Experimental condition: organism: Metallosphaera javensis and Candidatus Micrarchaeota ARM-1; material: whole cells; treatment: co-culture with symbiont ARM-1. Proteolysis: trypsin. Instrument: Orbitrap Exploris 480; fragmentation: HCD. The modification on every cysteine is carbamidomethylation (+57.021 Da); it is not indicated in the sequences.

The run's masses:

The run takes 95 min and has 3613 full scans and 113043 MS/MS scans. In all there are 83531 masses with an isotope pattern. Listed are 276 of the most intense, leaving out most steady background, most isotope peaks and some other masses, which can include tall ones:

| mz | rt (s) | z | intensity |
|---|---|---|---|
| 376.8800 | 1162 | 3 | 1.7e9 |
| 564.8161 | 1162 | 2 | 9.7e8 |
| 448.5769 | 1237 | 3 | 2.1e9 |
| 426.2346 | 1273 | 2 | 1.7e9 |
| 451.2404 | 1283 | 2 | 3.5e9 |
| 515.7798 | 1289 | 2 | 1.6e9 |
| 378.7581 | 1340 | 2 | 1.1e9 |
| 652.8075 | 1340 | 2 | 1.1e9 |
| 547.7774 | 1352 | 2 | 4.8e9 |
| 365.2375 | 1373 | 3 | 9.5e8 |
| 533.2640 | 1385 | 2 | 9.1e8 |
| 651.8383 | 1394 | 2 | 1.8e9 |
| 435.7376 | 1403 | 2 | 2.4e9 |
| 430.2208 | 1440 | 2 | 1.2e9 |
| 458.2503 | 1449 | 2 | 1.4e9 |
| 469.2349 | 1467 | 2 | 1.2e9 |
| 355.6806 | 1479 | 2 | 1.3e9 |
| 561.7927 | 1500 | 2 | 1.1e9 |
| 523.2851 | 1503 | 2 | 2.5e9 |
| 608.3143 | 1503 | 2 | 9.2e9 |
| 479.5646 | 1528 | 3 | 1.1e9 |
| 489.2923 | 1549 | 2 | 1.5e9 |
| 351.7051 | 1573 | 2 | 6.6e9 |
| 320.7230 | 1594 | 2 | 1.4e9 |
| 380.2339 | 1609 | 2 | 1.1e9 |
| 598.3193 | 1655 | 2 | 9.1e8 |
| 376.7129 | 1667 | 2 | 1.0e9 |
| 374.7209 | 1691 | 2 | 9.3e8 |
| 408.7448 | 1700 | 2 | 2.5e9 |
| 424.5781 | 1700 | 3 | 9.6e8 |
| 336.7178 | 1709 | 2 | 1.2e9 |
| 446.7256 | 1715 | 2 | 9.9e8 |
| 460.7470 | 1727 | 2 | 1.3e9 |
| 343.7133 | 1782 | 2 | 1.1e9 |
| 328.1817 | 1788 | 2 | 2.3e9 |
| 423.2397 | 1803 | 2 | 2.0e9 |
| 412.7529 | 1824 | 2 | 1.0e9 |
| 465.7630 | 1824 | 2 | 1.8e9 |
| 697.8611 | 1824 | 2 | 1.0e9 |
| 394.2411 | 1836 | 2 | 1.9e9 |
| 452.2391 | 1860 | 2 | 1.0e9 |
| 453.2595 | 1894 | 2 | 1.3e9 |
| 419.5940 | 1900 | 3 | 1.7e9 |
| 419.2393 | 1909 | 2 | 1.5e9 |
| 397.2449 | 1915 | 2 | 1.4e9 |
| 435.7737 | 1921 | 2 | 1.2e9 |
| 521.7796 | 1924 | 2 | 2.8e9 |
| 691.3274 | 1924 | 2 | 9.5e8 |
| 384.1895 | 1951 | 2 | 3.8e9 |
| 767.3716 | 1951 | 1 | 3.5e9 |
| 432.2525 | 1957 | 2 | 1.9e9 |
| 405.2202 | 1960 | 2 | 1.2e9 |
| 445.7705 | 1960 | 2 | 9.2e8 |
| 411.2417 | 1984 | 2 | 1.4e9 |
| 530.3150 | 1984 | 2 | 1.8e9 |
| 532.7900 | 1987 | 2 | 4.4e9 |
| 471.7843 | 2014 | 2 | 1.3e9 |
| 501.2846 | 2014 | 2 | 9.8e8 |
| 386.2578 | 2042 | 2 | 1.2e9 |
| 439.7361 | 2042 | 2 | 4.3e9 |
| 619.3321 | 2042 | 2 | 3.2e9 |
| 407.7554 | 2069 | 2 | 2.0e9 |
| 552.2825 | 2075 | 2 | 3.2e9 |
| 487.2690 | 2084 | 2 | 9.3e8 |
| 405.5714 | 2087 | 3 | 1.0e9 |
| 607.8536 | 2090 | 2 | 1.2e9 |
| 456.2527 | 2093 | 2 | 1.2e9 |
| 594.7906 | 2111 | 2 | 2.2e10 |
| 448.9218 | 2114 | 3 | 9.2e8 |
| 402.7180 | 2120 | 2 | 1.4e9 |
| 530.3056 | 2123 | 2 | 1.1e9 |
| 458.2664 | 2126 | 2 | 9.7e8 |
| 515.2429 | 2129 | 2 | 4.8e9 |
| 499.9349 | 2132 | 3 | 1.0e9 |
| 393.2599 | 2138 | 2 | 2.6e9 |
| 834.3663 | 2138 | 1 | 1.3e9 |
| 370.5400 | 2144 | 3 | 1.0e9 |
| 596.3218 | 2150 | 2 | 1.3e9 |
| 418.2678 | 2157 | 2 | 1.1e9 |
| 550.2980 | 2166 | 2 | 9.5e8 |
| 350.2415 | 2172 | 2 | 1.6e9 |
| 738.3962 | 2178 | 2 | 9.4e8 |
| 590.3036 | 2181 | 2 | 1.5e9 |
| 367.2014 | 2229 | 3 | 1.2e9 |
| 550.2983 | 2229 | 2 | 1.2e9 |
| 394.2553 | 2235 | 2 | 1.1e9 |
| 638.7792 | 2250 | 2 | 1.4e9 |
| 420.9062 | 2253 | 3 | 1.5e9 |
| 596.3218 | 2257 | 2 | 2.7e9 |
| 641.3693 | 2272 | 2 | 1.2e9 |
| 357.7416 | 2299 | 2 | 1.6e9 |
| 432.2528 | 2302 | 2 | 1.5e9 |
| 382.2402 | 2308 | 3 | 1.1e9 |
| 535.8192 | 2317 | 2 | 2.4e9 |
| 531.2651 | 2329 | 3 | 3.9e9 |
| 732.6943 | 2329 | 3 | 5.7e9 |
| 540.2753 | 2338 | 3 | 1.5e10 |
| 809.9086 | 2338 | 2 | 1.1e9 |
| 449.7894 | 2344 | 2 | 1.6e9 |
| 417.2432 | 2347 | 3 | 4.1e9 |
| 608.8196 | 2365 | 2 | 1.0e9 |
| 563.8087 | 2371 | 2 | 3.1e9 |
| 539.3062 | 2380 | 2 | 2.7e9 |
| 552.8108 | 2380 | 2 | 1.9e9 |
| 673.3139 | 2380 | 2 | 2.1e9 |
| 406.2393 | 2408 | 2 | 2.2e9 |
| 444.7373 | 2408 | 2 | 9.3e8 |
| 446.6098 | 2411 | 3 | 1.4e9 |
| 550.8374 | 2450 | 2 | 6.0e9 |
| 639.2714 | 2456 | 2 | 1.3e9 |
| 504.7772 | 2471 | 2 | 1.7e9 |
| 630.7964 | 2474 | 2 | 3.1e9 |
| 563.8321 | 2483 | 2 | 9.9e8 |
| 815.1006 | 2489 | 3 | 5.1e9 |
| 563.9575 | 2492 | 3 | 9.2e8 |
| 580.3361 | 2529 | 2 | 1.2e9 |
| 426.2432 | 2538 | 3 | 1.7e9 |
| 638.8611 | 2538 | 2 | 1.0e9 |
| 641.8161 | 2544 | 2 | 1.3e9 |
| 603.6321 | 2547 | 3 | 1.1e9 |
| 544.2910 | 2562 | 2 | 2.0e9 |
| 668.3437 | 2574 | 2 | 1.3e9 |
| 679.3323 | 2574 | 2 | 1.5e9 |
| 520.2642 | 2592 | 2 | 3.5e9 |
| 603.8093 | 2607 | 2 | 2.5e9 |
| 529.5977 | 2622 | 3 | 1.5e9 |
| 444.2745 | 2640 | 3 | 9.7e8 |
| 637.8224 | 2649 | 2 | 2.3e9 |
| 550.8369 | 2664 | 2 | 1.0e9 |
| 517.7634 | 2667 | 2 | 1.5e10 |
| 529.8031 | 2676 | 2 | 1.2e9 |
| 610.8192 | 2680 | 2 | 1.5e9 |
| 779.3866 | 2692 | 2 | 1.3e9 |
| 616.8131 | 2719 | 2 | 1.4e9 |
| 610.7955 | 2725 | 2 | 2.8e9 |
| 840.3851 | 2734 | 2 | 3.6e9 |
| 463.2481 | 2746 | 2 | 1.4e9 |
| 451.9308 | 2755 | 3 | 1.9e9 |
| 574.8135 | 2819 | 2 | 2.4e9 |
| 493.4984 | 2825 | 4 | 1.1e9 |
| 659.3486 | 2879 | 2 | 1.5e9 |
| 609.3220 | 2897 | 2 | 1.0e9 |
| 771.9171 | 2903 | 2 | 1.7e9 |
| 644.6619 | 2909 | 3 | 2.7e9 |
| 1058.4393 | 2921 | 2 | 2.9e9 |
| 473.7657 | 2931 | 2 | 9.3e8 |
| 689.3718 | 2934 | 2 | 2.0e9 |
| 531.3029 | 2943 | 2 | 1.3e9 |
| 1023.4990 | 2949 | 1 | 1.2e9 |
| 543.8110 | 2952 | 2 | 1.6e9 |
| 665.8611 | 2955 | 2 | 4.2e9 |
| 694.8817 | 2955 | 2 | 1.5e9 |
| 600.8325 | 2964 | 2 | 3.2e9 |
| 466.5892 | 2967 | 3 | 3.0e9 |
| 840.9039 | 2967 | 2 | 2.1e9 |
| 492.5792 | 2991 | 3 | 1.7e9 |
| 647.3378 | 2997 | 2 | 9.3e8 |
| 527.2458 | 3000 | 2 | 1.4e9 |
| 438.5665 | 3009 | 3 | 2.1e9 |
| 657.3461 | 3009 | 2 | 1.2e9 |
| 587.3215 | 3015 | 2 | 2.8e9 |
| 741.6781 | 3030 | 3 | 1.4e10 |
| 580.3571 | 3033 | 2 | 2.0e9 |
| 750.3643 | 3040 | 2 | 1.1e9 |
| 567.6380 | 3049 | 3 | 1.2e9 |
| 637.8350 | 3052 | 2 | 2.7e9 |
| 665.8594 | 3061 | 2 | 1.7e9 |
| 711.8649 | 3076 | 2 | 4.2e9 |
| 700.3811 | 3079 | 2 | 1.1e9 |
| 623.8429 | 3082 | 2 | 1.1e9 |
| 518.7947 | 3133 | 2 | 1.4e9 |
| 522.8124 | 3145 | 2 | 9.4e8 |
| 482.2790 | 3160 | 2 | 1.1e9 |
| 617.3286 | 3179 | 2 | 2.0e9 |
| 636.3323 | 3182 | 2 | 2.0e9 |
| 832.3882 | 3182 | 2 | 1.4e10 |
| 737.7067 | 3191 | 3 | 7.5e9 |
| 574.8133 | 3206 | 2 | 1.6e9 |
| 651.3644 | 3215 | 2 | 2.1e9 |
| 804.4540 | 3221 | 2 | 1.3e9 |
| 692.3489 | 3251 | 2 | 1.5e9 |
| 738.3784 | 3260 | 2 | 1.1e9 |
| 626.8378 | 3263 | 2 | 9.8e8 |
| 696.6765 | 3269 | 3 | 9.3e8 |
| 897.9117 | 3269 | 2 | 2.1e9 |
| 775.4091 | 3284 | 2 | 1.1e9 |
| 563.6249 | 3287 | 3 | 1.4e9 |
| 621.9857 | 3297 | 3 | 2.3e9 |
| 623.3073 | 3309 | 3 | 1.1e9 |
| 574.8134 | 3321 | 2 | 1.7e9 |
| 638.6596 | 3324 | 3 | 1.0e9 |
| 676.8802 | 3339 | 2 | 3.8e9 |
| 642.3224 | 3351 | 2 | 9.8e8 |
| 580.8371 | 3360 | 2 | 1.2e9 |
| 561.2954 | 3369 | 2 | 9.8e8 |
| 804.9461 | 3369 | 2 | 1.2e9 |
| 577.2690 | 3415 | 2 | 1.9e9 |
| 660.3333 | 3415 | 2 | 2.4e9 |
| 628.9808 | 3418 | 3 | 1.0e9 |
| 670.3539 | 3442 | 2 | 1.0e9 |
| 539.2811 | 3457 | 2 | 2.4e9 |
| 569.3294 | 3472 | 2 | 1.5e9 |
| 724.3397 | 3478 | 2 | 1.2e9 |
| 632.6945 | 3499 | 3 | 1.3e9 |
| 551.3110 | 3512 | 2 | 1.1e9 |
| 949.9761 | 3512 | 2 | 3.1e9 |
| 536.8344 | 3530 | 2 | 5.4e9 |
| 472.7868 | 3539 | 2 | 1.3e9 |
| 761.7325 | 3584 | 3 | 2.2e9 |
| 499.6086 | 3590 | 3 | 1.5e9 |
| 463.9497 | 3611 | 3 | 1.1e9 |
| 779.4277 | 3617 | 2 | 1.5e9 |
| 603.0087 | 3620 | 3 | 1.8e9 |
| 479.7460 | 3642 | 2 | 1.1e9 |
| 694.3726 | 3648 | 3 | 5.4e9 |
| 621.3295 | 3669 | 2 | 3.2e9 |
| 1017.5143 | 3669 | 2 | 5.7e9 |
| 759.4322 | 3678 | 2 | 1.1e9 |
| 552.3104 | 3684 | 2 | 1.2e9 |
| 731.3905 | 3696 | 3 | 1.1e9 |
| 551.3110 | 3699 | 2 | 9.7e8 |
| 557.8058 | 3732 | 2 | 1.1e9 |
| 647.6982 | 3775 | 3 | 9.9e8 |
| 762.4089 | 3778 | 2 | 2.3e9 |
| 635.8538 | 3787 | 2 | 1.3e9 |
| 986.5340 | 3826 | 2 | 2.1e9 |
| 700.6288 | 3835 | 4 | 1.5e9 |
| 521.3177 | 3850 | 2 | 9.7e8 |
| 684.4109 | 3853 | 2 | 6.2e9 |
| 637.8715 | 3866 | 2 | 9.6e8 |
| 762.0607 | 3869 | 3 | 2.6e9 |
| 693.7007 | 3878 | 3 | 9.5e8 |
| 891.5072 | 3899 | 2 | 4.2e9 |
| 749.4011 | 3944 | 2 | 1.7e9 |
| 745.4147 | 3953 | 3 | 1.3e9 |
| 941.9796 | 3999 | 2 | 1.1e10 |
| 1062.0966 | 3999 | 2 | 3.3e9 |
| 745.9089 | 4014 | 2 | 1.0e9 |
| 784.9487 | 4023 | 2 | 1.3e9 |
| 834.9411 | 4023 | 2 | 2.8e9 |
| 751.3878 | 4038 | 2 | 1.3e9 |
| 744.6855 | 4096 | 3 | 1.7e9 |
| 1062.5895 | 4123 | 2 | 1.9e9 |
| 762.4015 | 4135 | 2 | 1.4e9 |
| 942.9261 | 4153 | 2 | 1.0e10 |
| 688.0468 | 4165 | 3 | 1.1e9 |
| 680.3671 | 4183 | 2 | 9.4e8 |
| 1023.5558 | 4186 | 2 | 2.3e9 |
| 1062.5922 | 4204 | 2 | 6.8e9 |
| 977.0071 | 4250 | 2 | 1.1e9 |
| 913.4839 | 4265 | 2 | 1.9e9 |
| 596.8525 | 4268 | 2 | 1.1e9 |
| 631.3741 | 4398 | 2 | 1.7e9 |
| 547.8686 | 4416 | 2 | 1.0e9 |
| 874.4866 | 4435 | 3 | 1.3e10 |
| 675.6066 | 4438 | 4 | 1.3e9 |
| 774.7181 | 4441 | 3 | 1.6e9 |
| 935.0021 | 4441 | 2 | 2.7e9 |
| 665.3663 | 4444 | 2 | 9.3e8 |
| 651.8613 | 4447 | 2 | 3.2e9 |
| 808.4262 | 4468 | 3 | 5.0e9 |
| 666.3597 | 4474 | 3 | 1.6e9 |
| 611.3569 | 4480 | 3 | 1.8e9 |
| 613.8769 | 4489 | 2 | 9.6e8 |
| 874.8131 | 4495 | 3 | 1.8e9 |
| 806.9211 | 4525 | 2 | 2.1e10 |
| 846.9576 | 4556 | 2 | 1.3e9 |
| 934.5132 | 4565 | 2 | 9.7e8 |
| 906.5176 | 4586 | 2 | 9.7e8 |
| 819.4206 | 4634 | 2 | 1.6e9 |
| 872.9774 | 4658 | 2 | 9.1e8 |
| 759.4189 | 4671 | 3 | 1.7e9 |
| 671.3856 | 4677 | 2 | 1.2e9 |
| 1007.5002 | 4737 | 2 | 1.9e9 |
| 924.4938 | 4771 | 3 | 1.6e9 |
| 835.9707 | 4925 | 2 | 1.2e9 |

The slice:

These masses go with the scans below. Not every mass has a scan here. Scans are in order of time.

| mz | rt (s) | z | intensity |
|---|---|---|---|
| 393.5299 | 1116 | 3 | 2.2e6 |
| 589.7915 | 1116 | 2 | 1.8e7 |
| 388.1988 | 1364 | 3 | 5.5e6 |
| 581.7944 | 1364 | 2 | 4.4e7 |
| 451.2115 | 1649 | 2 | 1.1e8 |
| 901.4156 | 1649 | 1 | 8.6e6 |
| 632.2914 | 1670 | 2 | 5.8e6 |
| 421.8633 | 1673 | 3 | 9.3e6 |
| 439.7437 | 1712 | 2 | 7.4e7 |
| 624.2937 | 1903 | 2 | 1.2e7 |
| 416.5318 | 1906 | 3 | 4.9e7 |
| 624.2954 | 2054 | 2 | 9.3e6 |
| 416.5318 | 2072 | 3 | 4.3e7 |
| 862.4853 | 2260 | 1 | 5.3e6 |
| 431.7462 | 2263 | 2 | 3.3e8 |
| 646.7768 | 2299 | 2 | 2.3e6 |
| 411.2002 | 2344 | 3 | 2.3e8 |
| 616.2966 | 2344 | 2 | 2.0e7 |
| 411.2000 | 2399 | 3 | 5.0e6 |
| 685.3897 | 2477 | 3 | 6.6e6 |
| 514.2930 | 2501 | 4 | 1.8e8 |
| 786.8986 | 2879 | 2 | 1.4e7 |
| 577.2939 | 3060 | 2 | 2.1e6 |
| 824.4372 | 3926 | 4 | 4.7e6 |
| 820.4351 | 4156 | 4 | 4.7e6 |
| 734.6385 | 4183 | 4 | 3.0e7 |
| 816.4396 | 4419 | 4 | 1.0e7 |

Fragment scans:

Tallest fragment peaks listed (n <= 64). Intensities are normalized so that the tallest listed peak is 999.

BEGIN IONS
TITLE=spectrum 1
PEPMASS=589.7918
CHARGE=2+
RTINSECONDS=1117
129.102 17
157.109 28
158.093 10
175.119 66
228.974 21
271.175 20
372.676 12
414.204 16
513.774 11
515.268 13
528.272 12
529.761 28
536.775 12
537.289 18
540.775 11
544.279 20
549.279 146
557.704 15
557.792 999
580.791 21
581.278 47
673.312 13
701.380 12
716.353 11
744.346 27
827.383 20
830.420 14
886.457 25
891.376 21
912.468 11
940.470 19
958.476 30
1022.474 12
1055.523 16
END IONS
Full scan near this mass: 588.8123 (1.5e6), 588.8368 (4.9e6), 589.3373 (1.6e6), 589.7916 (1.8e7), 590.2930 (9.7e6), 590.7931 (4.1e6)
Candidates, best first:
  RQEMQAM(ox)IR - probable, 90%
Peak identities:
y1-H2O	157.11
y1-NH3	158.09
y1	175.12
y2-NH3	271.18
b6²⁺	372.68
b3	414.20
p-CH4SO²⁺	557.79
p-H2O²⁺	580.79
p-NH3²⁺	581.28
b5	673.31
y6-CH4SO	701.38
a6	716.35
b6	744.35
b7-CH4SO	827.38
y7-CH4SO	830.42
b7	891.38
b8-CH4SO	940.47
y8-CH4SO	958.48
y8	1022.47

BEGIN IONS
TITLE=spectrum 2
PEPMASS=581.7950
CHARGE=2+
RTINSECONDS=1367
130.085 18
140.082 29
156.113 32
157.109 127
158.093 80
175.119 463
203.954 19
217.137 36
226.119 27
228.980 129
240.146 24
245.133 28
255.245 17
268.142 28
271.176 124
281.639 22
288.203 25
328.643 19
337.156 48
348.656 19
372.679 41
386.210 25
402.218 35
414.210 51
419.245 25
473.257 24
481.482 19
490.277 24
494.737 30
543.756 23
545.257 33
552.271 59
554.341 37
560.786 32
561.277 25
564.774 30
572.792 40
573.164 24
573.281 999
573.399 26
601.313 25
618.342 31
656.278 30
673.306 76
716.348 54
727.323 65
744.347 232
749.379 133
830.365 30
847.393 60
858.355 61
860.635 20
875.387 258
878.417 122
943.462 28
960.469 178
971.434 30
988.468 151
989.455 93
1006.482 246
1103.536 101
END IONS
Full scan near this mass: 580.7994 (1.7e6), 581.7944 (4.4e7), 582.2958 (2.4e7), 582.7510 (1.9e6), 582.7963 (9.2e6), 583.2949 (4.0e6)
Against scan 1, the neutral mass is about 15.99 Da lighter. Recurring here: scan 1's b3, b5, b6, b6²⁺ and y1. Shifted by that mass: scan 1's b7 to 875.39, y8 to 1006.48.
Candidates, best first:
  RQEMQAMIR - confident, 99%
Peak identities:
y1-H2O	157.11
y1-NH3	158.09
y1	175.12
int. MI-CO	217.14
int. MI	245.13
b2-NH3	268.14
y2-NH3	271.18
y2	288.20
b5-NH3²⁺	328.64
b5²⁺	337.16
b6²⁺	372.68
a3	386.21
y3-NH3	402.22
b3	414.21
y3	419.25
y4-NH3	473.26
y4	490.28
b8²⁺	494.74
b4	545.26
p-H2O²⁺	572.79
p-NH3²⁺	573.28
y5-NH3	601.31
y5	618.34
b5-NH3	656.28
b5	673.31
a6	716.35
b6-NH3	727.32
b6	744.35
y6	749.38
a7	847.39
b7-NH3	858.36
b7	875.39
y7	878.42
b8-NH3	971.43
b8	988.47
y8-NH3	989.46
y8	1006.48

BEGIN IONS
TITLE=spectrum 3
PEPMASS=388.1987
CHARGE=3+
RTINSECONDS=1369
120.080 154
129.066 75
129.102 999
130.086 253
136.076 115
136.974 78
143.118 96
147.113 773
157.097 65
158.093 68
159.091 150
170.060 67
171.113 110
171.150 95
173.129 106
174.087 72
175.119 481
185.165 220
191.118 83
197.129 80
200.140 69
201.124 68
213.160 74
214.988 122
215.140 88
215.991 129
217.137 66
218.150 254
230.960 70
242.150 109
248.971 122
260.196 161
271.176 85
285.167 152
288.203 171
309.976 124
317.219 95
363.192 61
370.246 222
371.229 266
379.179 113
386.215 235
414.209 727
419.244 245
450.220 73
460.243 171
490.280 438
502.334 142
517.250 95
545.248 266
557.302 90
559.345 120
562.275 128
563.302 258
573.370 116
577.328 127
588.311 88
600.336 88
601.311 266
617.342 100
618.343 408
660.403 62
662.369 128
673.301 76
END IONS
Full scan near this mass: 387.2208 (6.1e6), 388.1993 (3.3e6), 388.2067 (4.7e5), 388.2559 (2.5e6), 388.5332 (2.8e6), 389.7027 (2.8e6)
The same neutral mass as scan 2, at another charge and at about the same time. The peaks in common include scan 2's b3, b4, y1, y2, y3, y4 and y5.
Candidates, best first:
  RQEMQAMIR - confident, 99%
Peak identities:
y1-NH3	158.09
y1	175.12
y2-NH3	271.18
b2	285.17
y2	288.20
a3	386.22
b3	414.21
y3	419.24
y4	490.28
b4	545.25
y5-NH3	601.31
y5	618.34

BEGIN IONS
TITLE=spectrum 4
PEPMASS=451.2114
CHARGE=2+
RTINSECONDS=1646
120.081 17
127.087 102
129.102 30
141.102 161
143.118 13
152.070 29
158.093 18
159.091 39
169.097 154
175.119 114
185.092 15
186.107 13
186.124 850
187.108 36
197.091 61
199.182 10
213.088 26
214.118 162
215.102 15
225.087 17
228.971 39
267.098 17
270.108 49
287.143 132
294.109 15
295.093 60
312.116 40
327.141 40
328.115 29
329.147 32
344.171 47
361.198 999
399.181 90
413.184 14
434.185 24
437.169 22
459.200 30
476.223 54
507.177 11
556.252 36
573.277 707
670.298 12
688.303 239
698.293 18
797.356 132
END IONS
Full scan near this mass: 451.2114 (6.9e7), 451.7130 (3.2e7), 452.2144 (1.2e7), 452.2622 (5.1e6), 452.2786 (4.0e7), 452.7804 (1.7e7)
Candidates, best first:
  NVDPDWR - confident, 98%
Peak identities:
y1-NH3	158.09
immonium W	159.09
y1	175.12
int. DP-CO	185.09
a2	186.12
int. VD-CO	187.11
b2-NH3	197.09
int. DP	213.09
b2	214.12
int. VD	215.10
y4²⁺	287.14
b3-NH3	312.12
int. DPD	328.12
b3	329.15
y2-NH3	344.17
y2	361.20
y3-NH3	459.20
y3	476.22
y4-NH3	556.25
y4	573.28
y5-H2O	670.30
y5	688.30

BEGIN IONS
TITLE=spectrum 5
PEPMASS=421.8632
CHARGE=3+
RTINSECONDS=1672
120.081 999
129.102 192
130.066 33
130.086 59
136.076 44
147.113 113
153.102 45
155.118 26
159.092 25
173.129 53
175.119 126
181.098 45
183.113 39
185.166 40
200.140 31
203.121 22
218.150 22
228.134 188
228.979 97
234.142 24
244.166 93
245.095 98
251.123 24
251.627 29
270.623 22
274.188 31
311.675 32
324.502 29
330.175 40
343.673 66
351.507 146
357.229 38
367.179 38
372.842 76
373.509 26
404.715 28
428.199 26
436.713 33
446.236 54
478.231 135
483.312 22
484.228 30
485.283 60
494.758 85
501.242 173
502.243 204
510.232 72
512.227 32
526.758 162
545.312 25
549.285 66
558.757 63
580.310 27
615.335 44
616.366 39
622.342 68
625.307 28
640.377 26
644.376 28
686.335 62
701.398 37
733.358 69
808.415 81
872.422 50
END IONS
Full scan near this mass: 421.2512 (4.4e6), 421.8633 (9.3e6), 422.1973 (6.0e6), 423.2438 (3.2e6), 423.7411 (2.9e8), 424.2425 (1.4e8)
Candidates, best first:
  FPM(ox)WHQM(ox)VR - confident, 99%
Peak identities:
immonium F	120.08
immonium W	159.09
y1	175.12
y2	274.19
y5-CH4SO²⁺	311.68
y5²⁺	343.67
y8³⁺	372.84
y6-CH4SO²⁺	404.72
y6-NH3²⁺	428.20
y6²⁺	436.71
y7-CH4SO²⁺	478.23
y4-CH4SO	485.28
y7²⁺	510.23
int. HQM(ox)V	512.23
y8-CH4SO²⁺	526.76
y4	549.29
y8²⁺	558.76
y5-CH4SO	622.34
y5	686.34
y6	872.42

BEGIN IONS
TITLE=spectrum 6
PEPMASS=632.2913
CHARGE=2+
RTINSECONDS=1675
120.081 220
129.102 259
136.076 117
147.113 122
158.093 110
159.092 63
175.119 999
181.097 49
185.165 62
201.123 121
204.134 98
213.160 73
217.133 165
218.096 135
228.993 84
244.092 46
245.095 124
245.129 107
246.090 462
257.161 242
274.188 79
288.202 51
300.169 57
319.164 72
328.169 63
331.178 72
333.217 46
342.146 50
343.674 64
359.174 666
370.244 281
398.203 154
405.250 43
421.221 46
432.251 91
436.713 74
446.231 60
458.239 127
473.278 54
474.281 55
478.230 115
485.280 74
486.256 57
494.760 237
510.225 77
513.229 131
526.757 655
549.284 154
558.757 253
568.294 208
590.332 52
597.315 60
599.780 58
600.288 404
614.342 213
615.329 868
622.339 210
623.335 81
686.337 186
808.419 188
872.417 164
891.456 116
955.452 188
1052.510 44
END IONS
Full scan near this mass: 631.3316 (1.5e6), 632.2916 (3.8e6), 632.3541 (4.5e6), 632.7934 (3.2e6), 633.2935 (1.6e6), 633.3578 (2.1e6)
The same neutral mass as scan 5, in a different charge state and at about the same time. Shared peaks include scan 5's y2, y4, y5, y5²⁺, y6, y6²⁺, y7²⁺ and y8²⁺.
Candidates, best first:
  FPM(ox)WHQM(ox)VR - confident, 99%
Peak identities:
immonium F	120.08
y1-NH3	158.09
immonium W	159.09
y1	175.12
a2	217.13
b2	245.13
y2-NH3	257.16
y2	274.19
y5²⁺	343.67
y3	421.22
y6²⁺	436.71
y7-CH4SO²⁺	478.23
y4-CH4SO	485.28
y7²⁺	510.23
y8-CH4SO²⁺	526.76
y4	549.28
y8²⁺	558.76
p-CH4SO²⁺	600.29
y5-CH4SO	622.34
y5	686.34
y6-CH4SO	808.42
y6	872.42
y7-CH4SO	955.45
y8-CH4SO	1052.51

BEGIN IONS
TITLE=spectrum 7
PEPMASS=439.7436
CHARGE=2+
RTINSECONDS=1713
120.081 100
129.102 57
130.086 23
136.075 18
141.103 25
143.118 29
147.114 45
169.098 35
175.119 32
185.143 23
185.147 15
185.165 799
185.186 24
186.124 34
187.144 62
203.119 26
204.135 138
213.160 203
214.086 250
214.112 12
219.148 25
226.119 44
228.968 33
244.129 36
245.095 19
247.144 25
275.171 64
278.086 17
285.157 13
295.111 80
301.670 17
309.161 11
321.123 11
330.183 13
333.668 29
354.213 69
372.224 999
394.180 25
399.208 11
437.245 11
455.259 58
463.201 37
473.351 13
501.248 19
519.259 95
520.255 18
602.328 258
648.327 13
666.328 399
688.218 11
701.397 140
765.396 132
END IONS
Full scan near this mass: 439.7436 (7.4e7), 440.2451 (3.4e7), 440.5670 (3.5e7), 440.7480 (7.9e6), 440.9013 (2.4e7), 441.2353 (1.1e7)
Candidates, best first:
  IVFM(ox)PAGK - confident, 99%
Peak identities:
immonium F	120.08
y1-H2O	129.10
y1-NH3	130.09
int. PA-CO	141.10
y1	147.11
int. PA	169.10
a2	185.17
y2-H2O	186.12
y2	204.14
b2	213.16
int. VF-CO	219.15
int. PAG	226.12
int. M(ox)P	245.10
int. VF	247.14
y3	275.17
int. FM(ox)	295.11
y6-CH4SO²⁺	301.67
y6²⁺	333.67
y4-H2O	354.21
y4	372.22
int. VFM(ox)	394.18
y5-CH4SO	455.26
int. FM(ox)PA	463.20
y5	519.26
y6-CH4SO	602.33
y6	666.33
y7-CH4SO	701.40
y7	765.40

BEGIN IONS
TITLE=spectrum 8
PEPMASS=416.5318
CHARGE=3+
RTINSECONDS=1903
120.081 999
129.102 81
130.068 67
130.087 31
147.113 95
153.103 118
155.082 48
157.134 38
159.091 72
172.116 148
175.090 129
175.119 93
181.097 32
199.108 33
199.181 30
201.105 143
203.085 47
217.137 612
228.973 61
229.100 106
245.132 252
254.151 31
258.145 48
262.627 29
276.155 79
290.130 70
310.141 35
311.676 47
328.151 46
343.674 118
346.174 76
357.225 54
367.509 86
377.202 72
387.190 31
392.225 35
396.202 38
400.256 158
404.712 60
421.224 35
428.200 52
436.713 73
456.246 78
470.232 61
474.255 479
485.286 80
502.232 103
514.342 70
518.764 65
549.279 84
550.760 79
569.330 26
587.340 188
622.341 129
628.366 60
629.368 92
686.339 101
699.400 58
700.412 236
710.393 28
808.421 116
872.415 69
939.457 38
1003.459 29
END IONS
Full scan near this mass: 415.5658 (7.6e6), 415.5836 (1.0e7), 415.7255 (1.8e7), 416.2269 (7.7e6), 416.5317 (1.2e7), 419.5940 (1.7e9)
Against scan 5, the neutral mass is about 15.99 Da lighter. Recurring here: scan 5's y1, y4, y5, y5²⁺, y6 and y6²⁺. Moved by the same mass, divided by the ion's charge: that scan's y7²⁺ to 502.23, y8²⁺ to 550.76, y8³⁺ to 367.51.
Candidates, best first:
  FPMWHQM(ox)VR - confident, 99%
Peak identities:
immonium F	120.08
immonium W	159.09
y1	175.12
int. PM-CO	201.11
a2	217.14
int. PM	229.10
b2	245.13
y5-CH4SO²⁺	311.68
y5²⁺	343.67
y3-CH4SO	357.23
y8³⁺	367.51
y6-CH4SO²⁺	404.71
y3	421.22
y6-NH3²⁺	428.20
y6²⁺	436.71
y7-CH4SO²⁺	470.23
y4-CH4SO	485.29
y7²⁺	502.23
y8-CH4SO²⁺	518.76
y4	549.28
y8²⁺	550.76
y5-CH4SO	622.34
y5	686.34
y6-CH4SO	808.42
y6	872.42
y7-CH4SO	939.46
y7	1003.46

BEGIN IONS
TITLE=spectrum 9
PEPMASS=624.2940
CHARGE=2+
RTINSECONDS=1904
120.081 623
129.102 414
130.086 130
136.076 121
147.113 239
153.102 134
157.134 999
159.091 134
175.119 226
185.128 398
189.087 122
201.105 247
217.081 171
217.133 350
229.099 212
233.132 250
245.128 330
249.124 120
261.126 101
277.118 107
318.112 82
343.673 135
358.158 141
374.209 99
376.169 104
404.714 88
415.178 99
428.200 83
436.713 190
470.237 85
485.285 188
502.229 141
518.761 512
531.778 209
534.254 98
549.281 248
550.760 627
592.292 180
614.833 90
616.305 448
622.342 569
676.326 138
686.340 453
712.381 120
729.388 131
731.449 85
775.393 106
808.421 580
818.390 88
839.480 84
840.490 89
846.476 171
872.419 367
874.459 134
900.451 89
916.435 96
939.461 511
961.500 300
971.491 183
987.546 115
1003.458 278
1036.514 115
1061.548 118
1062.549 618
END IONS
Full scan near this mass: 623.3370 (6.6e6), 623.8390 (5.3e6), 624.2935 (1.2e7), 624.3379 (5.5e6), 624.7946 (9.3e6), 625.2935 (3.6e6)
Same neutral mass as scan 8, at another charge and at about the same time. Recurring here: that scan's y4, y5, y5²⁺, y6, y6²⁺, y7, y7²⁺ and y8²⁺.
Candidates, best first:
  FPMWHQM(ox)VR - confident, 99%
Peak identities:
immonium F	120.08
immonium W	159.09
y1	175.12
a2	217.13
b2	245.13
y5²⁺	343.67
b3-H2O	358.16
b3	376.17
y6-CH4SO²⁺	404.71
int. PMW	415.18
y6-NH3²⁺	428.20
y6²⁺	436.71
y7-CH4SO²⁺	470.24
y4-CH4SO	485.29
y7²⁺	502.23
y8-CH4SO²⁺	518.76
y4	549.28
y8²⁺	550.76
p-CH4SO²⁺	592.29
y5-CH4SO	622.34
y5	686.34
y6-CH4SO	808.42
y6	872.42
y7-CH4SO	939.46
y7	1003.46
y8-CH4SO	1036.51
Looks chimeric with: FEAGNIPTGEGR, charge 2, m/z 624.31; its peaks: b2 277.12, y6 616.31, y7 729.39, y9 900.45, y10 971.49

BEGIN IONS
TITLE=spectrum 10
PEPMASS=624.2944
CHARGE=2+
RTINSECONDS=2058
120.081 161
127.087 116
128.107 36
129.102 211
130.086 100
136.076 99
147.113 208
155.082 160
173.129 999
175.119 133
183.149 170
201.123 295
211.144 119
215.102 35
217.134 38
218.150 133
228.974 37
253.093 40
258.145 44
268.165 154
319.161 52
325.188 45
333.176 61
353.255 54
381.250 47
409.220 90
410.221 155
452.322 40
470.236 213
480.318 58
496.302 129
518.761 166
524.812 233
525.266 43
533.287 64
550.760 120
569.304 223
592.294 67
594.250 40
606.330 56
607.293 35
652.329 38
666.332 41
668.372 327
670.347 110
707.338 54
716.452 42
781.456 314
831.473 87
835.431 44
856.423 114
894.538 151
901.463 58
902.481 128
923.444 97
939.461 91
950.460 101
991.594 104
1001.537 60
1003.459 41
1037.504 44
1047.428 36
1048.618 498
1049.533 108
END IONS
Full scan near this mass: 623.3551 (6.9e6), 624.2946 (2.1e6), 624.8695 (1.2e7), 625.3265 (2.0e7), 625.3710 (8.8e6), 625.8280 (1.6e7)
Same neutral mass as scan 8, in a different charge state, but 3 min later. A modification may sit on another residue here, which would move the fragments between the two sites. The peaks in common include that scan's y1, y7 and y8²⁺.
Candidates, best first:
  FPM(ox)WHQMVR - probable, 90%
Peak identities:
immonium F	120.08
y1	175.12
a2	217.13
y8-CH4SO²⁺	518.76
y4	533.29
y8²⁺	550.76
p-CH4SO²⁺	592.29
y5	670.35
y6	856.42
y7-CH4SO	939.46
y7	1003.46

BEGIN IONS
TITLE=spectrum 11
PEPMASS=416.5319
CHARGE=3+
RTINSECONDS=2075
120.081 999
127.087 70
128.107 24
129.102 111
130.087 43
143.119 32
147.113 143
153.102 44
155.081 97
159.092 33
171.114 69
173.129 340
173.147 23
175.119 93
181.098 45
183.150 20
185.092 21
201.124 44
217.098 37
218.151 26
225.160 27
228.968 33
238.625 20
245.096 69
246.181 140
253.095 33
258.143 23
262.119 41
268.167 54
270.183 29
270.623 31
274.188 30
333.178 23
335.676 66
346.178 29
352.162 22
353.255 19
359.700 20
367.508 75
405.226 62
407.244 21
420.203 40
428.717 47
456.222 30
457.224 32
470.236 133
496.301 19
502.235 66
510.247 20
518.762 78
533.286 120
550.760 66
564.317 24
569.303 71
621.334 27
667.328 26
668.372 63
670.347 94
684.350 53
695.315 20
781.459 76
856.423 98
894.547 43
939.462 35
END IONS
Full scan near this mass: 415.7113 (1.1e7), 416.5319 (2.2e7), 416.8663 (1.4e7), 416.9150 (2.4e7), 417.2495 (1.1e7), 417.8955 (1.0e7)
Same precursor as scan 8, but 3 min later. A modification may sit on another residue here, which would move the fragments between the two sites. Shared peaks include scan 8's y1, y7²⁺, y8²⁺ and y8³⁺.
Candidates, best first:
  FPM(ox)WHQMVR - confident, 99%
Peak identities:
immonium F	120.08
immonium W	159.09
y1	175.12
int. PM(ox)-CO	217.10
int. PM(ox)	245.10
y2	274.19
y5²⁺	335.68
y8³⁺	367.51
y3	405.23
y6-NH3²⁺	420.20
y6²⁺	428.72
y7-CH4SO²⁺	470.24
y7²⁺	502.24
y8-CH4SO²⁺	518.76
y4	533.29
y8²⁺	550.76
y5	670.35
y6	856.42
y7-CH4SO	939.46

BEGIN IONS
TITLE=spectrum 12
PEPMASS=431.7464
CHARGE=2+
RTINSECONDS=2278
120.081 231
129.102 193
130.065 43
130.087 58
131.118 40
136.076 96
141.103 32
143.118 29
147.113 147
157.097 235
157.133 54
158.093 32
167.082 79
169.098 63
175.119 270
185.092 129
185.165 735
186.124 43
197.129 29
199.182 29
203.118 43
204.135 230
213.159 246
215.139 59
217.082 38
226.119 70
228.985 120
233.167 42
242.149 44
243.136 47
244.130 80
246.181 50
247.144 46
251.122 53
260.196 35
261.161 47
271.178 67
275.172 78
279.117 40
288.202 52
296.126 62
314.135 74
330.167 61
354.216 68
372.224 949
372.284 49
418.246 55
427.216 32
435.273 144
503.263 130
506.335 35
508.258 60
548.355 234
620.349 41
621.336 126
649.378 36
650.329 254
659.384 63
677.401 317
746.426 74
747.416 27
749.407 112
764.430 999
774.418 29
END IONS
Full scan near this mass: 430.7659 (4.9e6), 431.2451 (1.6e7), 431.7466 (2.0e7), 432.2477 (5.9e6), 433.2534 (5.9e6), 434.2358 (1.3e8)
Against scan 7, the neutral mass is about 15.99 Da lighter. The peaks in common include that scan's b2, y1, y2, y3 and y4. Shifted by that mass: scan 7's y5 to 503.26, y6 to 650.33, y7 to 749.41.
Candidates, best first:
  IVFMPAGK - confident, 99%
Peak identities:
immonium F	120.08
y1-H2O	129.10
y1-NH3	130.09
y1	147.11
a2	185.17
y2-H2O	186.12
y2	204.14
b2	213.16
int. PAG	226.12
y3	275.17
y4-H2O	354.22
y4	372.22
y5	503.26
y6	650.33
y7	749.41

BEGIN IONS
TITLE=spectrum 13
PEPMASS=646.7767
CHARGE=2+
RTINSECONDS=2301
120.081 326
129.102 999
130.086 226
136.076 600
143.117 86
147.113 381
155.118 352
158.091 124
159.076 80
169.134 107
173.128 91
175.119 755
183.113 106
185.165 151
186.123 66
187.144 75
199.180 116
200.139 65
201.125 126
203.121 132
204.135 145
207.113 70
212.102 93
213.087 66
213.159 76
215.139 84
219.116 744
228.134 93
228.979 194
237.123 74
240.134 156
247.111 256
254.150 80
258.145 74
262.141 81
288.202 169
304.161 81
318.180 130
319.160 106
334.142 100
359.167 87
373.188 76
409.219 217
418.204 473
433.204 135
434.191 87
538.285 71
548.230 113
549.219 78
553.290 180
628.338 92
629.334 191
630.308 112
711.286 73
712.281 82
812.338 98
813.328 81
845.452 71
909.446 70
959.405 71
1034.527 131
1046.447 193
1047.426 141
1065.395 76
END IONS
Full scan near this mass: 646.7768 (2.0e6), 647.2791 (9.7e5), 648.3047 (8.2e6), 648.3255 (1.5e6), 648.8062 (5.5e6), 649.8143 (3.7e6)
Candidates, best first:
  M(ox)VSFTYDDNGK - confident, 99%
Peak identities:
immonium F	120.08
y1-H2O	129.10
y1-NH3	130.09
immonium Y	136.08
y1	147.11
b2-CH4SO	183.11
y2-H2O	186.12
y2	204.14
a2	219.12
b2	247.11
y3	318.18
b3	334.14
y4	433.20
y5	548.23
y6	711.29
y7	812.34
y8	959.41
y9	1046.45

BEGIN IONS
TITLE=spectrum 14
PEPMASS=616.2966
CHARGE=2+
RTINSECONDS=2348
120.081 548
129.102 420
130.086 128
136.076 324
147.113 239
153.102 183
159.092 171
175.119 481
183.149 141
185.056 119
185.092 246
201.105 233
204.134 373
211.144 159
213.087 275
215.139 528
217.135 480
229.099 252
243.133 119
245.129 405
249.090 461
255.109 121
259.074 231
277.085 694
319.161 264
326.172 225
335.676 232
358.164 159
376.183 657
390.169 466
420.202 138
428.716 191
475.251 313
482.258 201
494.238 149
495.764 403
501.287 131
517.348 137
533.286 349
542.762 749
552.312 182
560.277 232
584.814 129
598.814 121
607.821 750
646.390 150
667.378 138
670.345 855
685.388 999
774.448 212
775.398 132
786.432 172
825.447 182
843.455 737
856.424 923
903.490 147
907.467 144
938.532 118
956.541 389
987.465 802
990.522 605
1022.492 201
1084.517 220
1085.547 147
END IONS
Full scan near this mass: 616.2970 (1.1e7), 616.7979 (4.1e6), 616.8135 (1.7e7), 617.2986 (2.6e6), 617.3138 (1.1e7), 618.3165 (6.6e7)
Relative to scan 9, the neutral mass is about 15.99 Da lighter. The peaks in common include scan 9's b2 and y1. Moved by the same mass, divided by the ion's charge: that scan's y4 to 533.29, y5 to 670.35, y5²⁺ to 335.68, y6 to 856.42, y6²⁺ to 428.72.
Candidates, best first:
  FPMWHQMVR - confident, 99%
Peak identities:
immonium F	120.08
immonium W	159.09
y1	175.12
a2	217.14
b2	245.13
y5²⁺	335.68
y6-NH3²⁺	420.20
y6²⁺	428.72
y7²⁺	494.24
y4	533.29
y8²⁺	542.76
y5	670.35
y6	856.42
y7	987.47
y8	1084.52

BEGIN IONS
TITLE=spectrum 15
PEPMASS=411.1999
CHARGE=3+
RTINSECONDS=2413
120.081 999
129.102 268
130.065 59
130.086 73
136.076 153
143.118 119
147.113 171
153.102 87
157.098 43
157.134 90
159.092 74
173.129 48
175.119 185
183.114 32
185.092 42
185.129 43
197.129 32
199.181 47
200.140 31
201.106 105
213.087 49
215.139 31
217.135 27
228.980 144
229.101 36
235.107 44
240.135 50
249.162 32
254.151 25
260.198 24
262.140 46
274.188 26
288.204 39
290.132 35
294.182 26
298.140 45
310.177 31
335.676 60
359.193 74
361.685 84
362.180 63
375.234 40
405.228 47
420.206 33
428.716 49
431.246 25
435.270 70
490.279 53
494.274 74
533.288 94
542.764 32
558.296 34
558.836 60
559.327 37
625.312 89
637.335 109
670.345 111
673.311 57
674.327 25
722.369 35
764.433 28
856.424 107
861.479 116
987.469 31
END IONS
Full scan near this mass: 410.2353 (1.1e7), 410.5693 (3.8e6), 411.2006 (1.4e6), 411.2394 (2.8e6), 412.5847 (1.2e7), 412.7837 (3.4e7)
The same neutral mass as scan 14, in a different charge state. The peaks in common include scan 14's y1, y4, y5, y5²⁺, y6, y6²⁺, y7 and y8²⁺.
Candidates, best first:
  FPMWHQMVR - confident, 99%
Peak identities:
immonium F	120.08
immonium W	159.09
y1	175.12
a2	217.14
y2	274.19
y5²⁺	335.68
y8³⁺	362.18
y3	405.23
y6-NH3²⁺	420.21
y6²⁺	428.72
y4	533.29
y8²⁺	542.76
y5	670.35
y6	856.42
y7	987.47

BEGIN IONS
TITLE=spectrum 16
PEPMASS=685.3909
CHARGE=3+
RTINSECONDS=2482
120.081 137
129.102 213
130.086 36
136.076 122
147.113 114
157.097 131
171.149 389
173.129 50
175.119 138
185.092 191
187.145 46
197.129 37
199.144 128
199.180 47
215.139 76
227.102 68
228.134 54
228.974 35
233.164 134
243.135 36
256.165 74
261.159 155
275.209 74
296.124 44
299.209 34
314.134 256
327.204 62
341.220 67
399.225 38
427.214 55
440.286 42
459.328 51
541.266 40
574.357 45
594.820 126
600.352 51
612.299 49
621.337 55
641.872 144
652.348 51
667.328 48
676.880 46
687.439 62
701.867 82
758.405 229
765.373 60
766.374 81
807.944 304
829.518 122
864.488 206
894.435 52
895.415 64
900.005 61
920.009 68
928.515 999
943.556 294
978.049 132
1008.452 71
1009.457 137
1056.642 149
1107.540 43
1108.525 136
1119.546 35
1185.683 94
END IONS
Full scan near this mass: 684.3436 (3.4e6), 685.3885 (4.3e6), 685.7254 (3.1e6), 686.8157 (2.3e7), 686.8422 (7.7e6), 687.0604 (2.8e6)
Candidates, best first:
  VVGALVIVDREEGASEK(me)LR - unlikely, 35%
  VVGALVIVDRE(me)EGASEKLR - unlikely, 10%
  VVGALVIVDREE(me)GASEKLR - unlikely, 10%
  VVGALVIVDREEGASE(me)KLR - unlikely, 10%
Localization is not certain.
Peak identities (best match):
int. VG-CO	129.10
int. VG	157.10
a2	171.15
y1	175.12
b2	199.14
int. VGA	228.13
b3	256.17
a4	299.21
b4	327.20
int. VGAL	341.22
b5	440.29
y10²⁺	594.82
y12²⁺	701.87
y13²⁺	758.41
y14²⁺	807.94
y15²⁺	864.49
y16²⁺	900.01
y17-NH3²⁺	920.01
y17²⁺	928.52
y18²⁺	978.05

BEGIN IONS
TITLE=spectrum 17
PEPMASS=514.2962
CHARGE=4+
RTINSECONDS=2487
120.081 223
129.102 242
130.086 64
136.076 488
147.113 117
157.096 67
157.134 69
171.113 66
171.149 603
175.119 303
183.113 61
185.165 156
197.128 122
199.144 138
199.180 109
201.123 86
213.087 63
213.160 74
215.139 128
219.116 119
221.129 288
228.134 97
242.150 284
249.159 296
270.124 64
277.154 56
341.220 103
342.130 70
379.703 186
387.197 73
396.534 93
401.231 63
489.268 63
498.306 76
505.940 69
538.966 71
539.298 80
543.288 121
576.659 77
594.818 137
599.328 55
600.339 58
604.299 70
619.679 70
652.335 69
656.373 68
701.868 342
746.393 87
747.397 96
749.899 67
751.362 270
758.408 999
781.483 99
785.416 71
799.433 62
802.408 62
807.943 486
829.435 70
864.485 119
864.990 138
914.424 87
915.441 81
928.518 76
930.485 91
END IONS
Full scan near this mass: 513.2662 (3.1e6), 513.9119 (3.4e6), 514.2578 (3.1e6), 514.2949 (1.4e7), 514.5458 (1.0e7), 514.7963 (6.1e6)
Candidates, best first:
  VVGALVIVDREEGASEK(me)LR - possible, 40%
  VVGALVIVDREEGASE(me)KLR - unlikely, 15%
  VVGALVIVDRE(me)EGASEKLR - unlikely, 10%
  VVGALVIVDREE(me)GASEKLR - unlikely, 10%
Localization is not certain.
Peak identities (best match):
a2	171.15
y1	175.12
b2	199.14
int. VGA	228.13
int. GAL	242.15
int. VGAL	341.22
y13³⁺	505.94
y14³⁺	538.97
y14³⁺ M+1	539.30
y15³⁺	576.66
y10²⁺	594.82
y16³⁺	600.34
y11²⁺	652.34
y12²⁺	701.87
y13-NH3²⁺	749.90
y13²⁺	758.41
y14-NH3²⁺	799.43
y14²⁺	807.94
y15²⁺	864.49
y15²⁺ M+1	864.99
y17²⁺	928.52

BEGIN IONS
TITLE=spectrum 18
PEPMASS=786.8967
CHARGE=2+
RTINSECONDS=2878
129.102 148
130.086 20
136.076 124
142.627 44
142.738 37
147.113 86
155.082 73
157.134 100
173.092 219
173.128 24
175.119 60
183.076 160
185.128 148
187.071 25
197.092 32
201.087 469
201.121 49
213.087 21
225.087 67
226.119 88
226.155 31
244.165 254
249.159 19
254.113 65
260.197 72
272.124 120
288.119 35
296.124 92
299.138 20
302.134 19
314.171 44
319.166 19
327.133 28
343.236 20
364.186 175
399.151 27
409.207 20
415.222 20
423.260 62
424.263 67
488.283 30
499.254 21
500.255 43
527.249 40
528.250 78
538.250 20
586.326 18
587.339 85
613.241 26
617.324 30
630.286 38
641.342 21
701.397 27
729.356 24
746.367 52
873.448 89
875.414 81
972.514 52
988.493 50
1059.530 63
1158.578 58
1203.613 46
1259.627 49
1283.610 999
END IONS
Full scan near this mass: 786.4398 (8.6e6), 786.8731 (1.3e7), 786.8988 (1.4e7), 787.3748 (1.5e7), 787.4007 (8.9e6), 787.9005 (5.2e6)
Candidates, best first:
  IAETGEVGDNPFVPK - confident, 99%
Peak identities:
y1-H2O	129.10
y1-NH3	130.09
y1	147.11
a2	157.13
b2	185.13
y2-H2O	226.16
y2	244.17
b3	314.17
y3	343.24
b4	415.22
y6	701.40
y8	873.45
y9	972.51
y11	1158.58
y12	1259.63

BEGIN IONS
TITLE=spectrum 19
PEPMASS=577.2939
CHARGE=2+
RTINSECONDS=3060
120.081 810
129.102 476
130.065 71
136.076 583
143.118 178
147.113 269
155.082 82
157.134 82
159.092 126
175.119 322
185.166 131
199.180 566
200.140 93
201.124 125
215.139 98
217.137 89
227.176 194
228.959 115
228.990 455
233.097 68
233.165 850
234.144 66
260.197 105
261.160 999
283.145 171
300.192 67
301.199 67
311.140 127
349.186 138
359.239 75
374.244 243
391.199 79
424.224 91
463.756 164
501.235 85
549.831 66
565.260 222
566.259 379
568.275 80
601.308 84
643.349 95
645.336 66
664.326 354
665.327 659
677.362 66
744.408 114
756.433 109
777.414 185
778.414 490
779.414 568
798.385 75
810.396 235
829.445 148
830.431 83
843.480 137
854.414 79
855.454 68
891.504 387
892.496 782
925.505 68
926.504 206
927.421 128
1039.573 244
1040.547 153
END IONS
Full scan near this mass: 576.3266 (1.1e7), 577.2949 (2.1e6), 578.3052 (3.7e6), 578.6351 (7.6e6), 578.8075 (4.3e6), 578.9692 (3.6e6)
Candidates, best first: no peptide assigned

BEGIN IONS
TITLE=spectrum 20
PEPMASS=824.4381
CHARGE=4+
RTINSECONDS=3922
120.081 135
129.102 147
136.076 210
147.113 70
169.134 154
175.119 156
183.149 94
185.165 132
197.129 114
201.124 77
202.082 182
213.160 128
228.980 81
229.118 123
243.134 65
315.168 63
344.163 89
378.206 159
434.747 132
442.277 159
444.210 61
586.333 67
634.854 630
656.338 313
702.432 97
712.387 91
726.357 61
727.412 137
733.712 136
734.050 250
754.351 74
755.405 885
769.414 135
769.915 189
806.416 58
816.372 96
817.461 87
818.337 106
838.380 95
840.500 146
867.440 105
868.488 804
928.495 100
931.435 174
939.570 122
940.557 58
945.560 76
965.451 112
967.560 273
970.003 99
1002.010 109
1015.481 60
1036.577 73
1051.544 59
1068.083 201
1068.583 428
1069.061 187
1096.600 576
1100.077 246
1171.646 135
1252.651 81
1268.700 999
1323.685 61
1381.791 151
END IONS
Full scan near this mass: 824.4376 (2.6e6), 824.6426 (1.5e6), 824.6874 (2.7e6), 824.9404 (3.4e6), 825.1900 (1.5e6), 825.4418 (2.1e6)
Candidates, best first:
  REEIAGVIVEPVM(ox)GNM(ox)GVIPPEKDFLPGLR - confident, 99%
Peak identities:
immonium F	120.08
int. PV-CO	169.13
y1	175.12
int. VI-CO	185.17
int. PV	197.13
int. VE-CO	201.12
int. VI	213.16
int. VE	229.12
int. EI	243.13
int. PVM(ox)	344.16
b7²⁺	378.21
b8²⁺	434.75
y4	442.28
y10²⁺	586.33
y11²⁺	634.85
b6	656.34
y6	702.43
a7	727.41
y20³⁺	733.71
y20³⁺ M+1	734.05
b7	755.41
y7	817.46
a8	840.50
b8	868.49
y17²⁺	928.50
a9	939.57
y8	945.56
b9	967.56
y18²⁺	1002.01
y19²⁺	1051.54
b10	1096.60
y20²⁺	1100.08
y10	1171.65
y11	1268.70
y12	1381.79

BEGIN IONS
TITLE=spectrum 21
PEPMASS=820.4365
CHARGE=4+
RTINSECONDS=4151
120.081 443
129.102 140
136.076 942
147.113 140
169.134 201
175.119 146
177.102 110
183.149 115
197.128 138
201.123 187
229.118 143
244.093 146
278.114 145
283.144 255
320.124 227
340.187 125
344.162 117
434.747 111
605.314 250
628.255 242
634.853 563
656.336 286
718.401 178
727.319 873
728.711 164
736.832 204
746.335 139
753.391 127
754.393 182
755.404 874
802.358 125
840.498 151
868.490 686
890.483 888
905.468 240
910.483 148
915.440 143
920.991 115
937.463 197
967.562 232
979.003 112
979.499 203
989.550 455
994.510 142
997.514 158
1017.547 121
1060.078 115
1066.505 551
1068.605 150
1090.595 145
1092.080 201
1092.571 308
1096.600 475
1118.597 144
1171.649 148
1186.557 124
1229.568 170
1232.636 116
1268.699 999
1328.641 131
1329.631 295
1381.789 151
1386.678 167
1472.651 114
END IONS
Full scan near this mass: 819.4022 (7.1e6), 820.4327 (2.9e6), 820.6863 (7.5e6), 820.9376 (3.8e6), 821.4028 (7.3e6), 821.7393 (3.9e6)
Candidates, best first:
  REEIAGVIVEPVM(ox)GNMGVIPPEKDFLPGLR - possible, 45%
  REEIAGVIVEPVMGNM(ox)GVIPPEKDFLPGLR - possible, 40%
Localization is not certain.
Peak identities (best match):
immonium F	120.08
y1	175.12
int. PVM(ox)	344.16
b8²⁺	434.75
y11²⁺	634.85
b6	656.34
b7	755.40
a8	840.50
b8	868.49
b9	967.56
b19-NH3²⁺	997.51
y20-CH4SO²⁺	1060.08
a10	1068.61
y20²⁺	1092.08
b10	1096.60
y10	1171.65
y11	1268.70
y12	1381.79

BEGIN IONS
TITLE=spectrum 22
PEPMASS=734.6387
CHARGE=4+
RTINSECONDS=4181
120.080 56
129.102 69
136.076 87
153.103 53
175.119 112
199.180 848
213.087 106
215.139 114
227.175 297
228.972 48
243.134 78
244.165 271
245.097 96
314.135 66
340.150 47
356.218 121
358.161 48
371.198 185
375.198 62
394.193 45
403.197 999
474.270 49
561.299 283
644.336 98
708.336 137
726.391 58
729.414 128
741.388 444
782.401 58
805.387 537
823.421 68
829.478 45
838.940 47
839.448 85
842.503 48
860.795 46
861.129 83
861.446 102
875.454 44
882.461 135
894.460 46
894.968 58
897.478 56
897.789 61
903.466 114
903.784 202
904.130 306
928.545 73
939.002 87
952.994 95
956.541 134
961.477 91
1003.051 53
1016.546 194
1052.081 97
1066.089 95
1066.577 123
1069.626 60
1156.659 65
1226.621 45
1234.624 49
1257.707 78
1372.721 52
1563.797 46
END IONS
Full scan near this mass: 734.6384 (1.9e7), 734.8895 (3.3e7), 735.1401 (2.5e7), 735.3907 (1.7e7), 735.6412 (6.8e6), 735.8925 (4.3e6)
Candidates, best first: unidentified

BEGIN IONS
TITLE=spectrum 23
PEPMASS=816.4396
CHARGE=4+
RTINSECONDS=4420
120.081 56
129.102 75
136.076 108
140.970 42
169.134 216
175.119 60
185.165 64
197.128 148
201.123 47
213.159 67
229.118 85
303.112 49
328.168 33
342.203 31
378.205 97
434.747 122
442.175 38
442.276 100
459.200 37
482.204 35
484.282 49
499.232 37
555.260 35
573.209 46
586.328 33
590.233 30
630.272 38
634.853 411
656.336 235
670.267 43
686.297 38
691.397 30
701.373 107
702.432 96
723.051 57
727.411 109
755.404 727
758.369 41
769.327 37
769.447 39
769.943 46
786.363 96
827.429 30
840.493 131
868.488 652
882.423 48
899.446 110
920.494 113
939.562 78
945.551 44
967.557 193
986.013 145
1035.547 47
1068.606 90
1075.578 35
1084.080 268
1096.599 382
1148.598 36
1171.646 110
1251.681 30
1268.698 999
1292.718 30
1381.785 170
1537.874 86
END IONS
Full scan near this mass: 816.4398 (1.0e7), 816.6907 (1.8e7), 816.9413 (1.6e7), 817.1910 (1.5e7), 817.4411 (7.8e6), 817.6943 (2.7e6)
Relative to scan 20, the neutral mass is about 31.99 Da lighter. Recurring here: that scan's y4, y6, y8, y10, y10²⁺, y11, y11²⁺ and y12. Moved by the same mass, divided by the ion's charge: scan 20's y18²⁺ to 986.01, y19²⁺ to 1035.55, y20²⁺ to 1084.08, y20³⁺ to 723.05.
Candidates, best first:
  REEIAGVIVEPVMGNMGVIPPEKDFLPGLR - confident, 99%
Peak identities:
immonium F	120.08
int. PV-CO	169.13
y1	175.12
int. VI-CO	185.17
int. PV	197.13
int. VE-CO	201.12
int. VI	213.16
int. VE	229.12
int. MGN	303.11
int. PVM	328.17
int. IVE	342.20
b7²⁺	378.21
b8²⁺	434.75
y4	442.28
b9²⁺	484.28
int. PVMGN	499.23
y10²⁺	586.33
int. PVMGNM	630.27
y11²⁺	634.85
b6	656.34
y12²⁺	691.40
y6	702.43
y20³⁺	723.05
a7	727.41
b7	755.40
y14²⁺	769.45
y14²⁺ M+1	769.94
a8	840.49
b8	868.49
y17²⁺	920.49
a9	939.56
y8	945.55
b9	967.56
y18²⁺	986.01
y19²⁺	1035.55
a10	1068.61
y20²⁺	1084.08
b10	1096.60
y21²⁺	1148.60
y10	1171.65
y11-NH3	1251.68
y11	1268.70
b12	1292.72
y12	1381.79
y14	1537.87

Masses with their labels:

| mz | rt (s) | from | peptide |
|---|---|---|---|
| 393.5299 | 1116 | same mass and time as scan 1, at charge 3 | RQEMQAM(ox)IR |
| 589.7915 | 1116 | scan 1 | RQEMQAM(ox)IR |
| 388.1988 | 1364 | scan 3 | RQEMQAMIR |
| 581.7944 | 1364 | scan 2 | RQEMQAMIR |
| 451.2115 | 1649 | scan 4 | NVDPDWR |
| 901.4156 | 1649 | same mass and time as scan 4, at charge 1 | NVDPDWR |
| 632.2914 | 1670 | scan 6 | FPM(ox)WHQM(ox)VR |
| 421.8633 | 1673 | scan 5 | FPM(ox)WHQM(ox)VR |
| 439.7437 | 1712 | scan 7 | IVFM(ox)PAGK |
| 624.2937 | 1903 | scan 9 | FPMWHQM(ox)VR |
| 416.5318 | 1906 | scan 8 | FPMWHQM(ox)VR |
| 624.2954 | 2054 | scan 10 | FPM(ox)WHQMVR |
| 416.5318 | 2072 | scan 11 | FPM(ox)WHQMVR |
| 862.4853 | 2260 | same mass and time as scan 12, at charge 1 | IVFMPAGK |
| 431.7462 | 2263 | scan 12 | IVFMPAGK |
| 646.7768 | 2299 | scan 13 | M(ox)VSFTYDDNGK |
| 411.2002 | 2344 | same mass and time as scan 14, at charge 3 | FPMWHQMVR |
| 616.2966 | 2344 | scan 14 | FPMWHQMVR |
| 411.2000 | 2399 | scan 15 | FPMWHQMVR |
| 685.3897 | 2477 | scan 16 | VVGALVIVDREEGASEK(me)LR (only a guess) |
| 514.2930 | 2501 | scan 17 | VVGALVIVDREEGASEK(me)LR (only a guess) |
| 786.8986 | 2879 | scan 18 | IAETGEVGDNPFVPK |
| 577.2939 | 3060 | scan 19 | unlabelled |
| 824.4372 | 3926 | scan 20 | REEIAGVIVEPVM(ox)GNM(ox)GVIPPEKDFLPGLR |
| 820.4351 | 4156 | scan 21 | REEIAGVIVEPVM(ox)GNMGVIPPEKDFLPGLR (site uncertain) |
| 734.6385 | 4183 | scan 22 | unlabelled |
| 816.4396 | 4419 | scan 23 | REEIAGVIVEPVMGNMGVIPPEKDFLPGLR |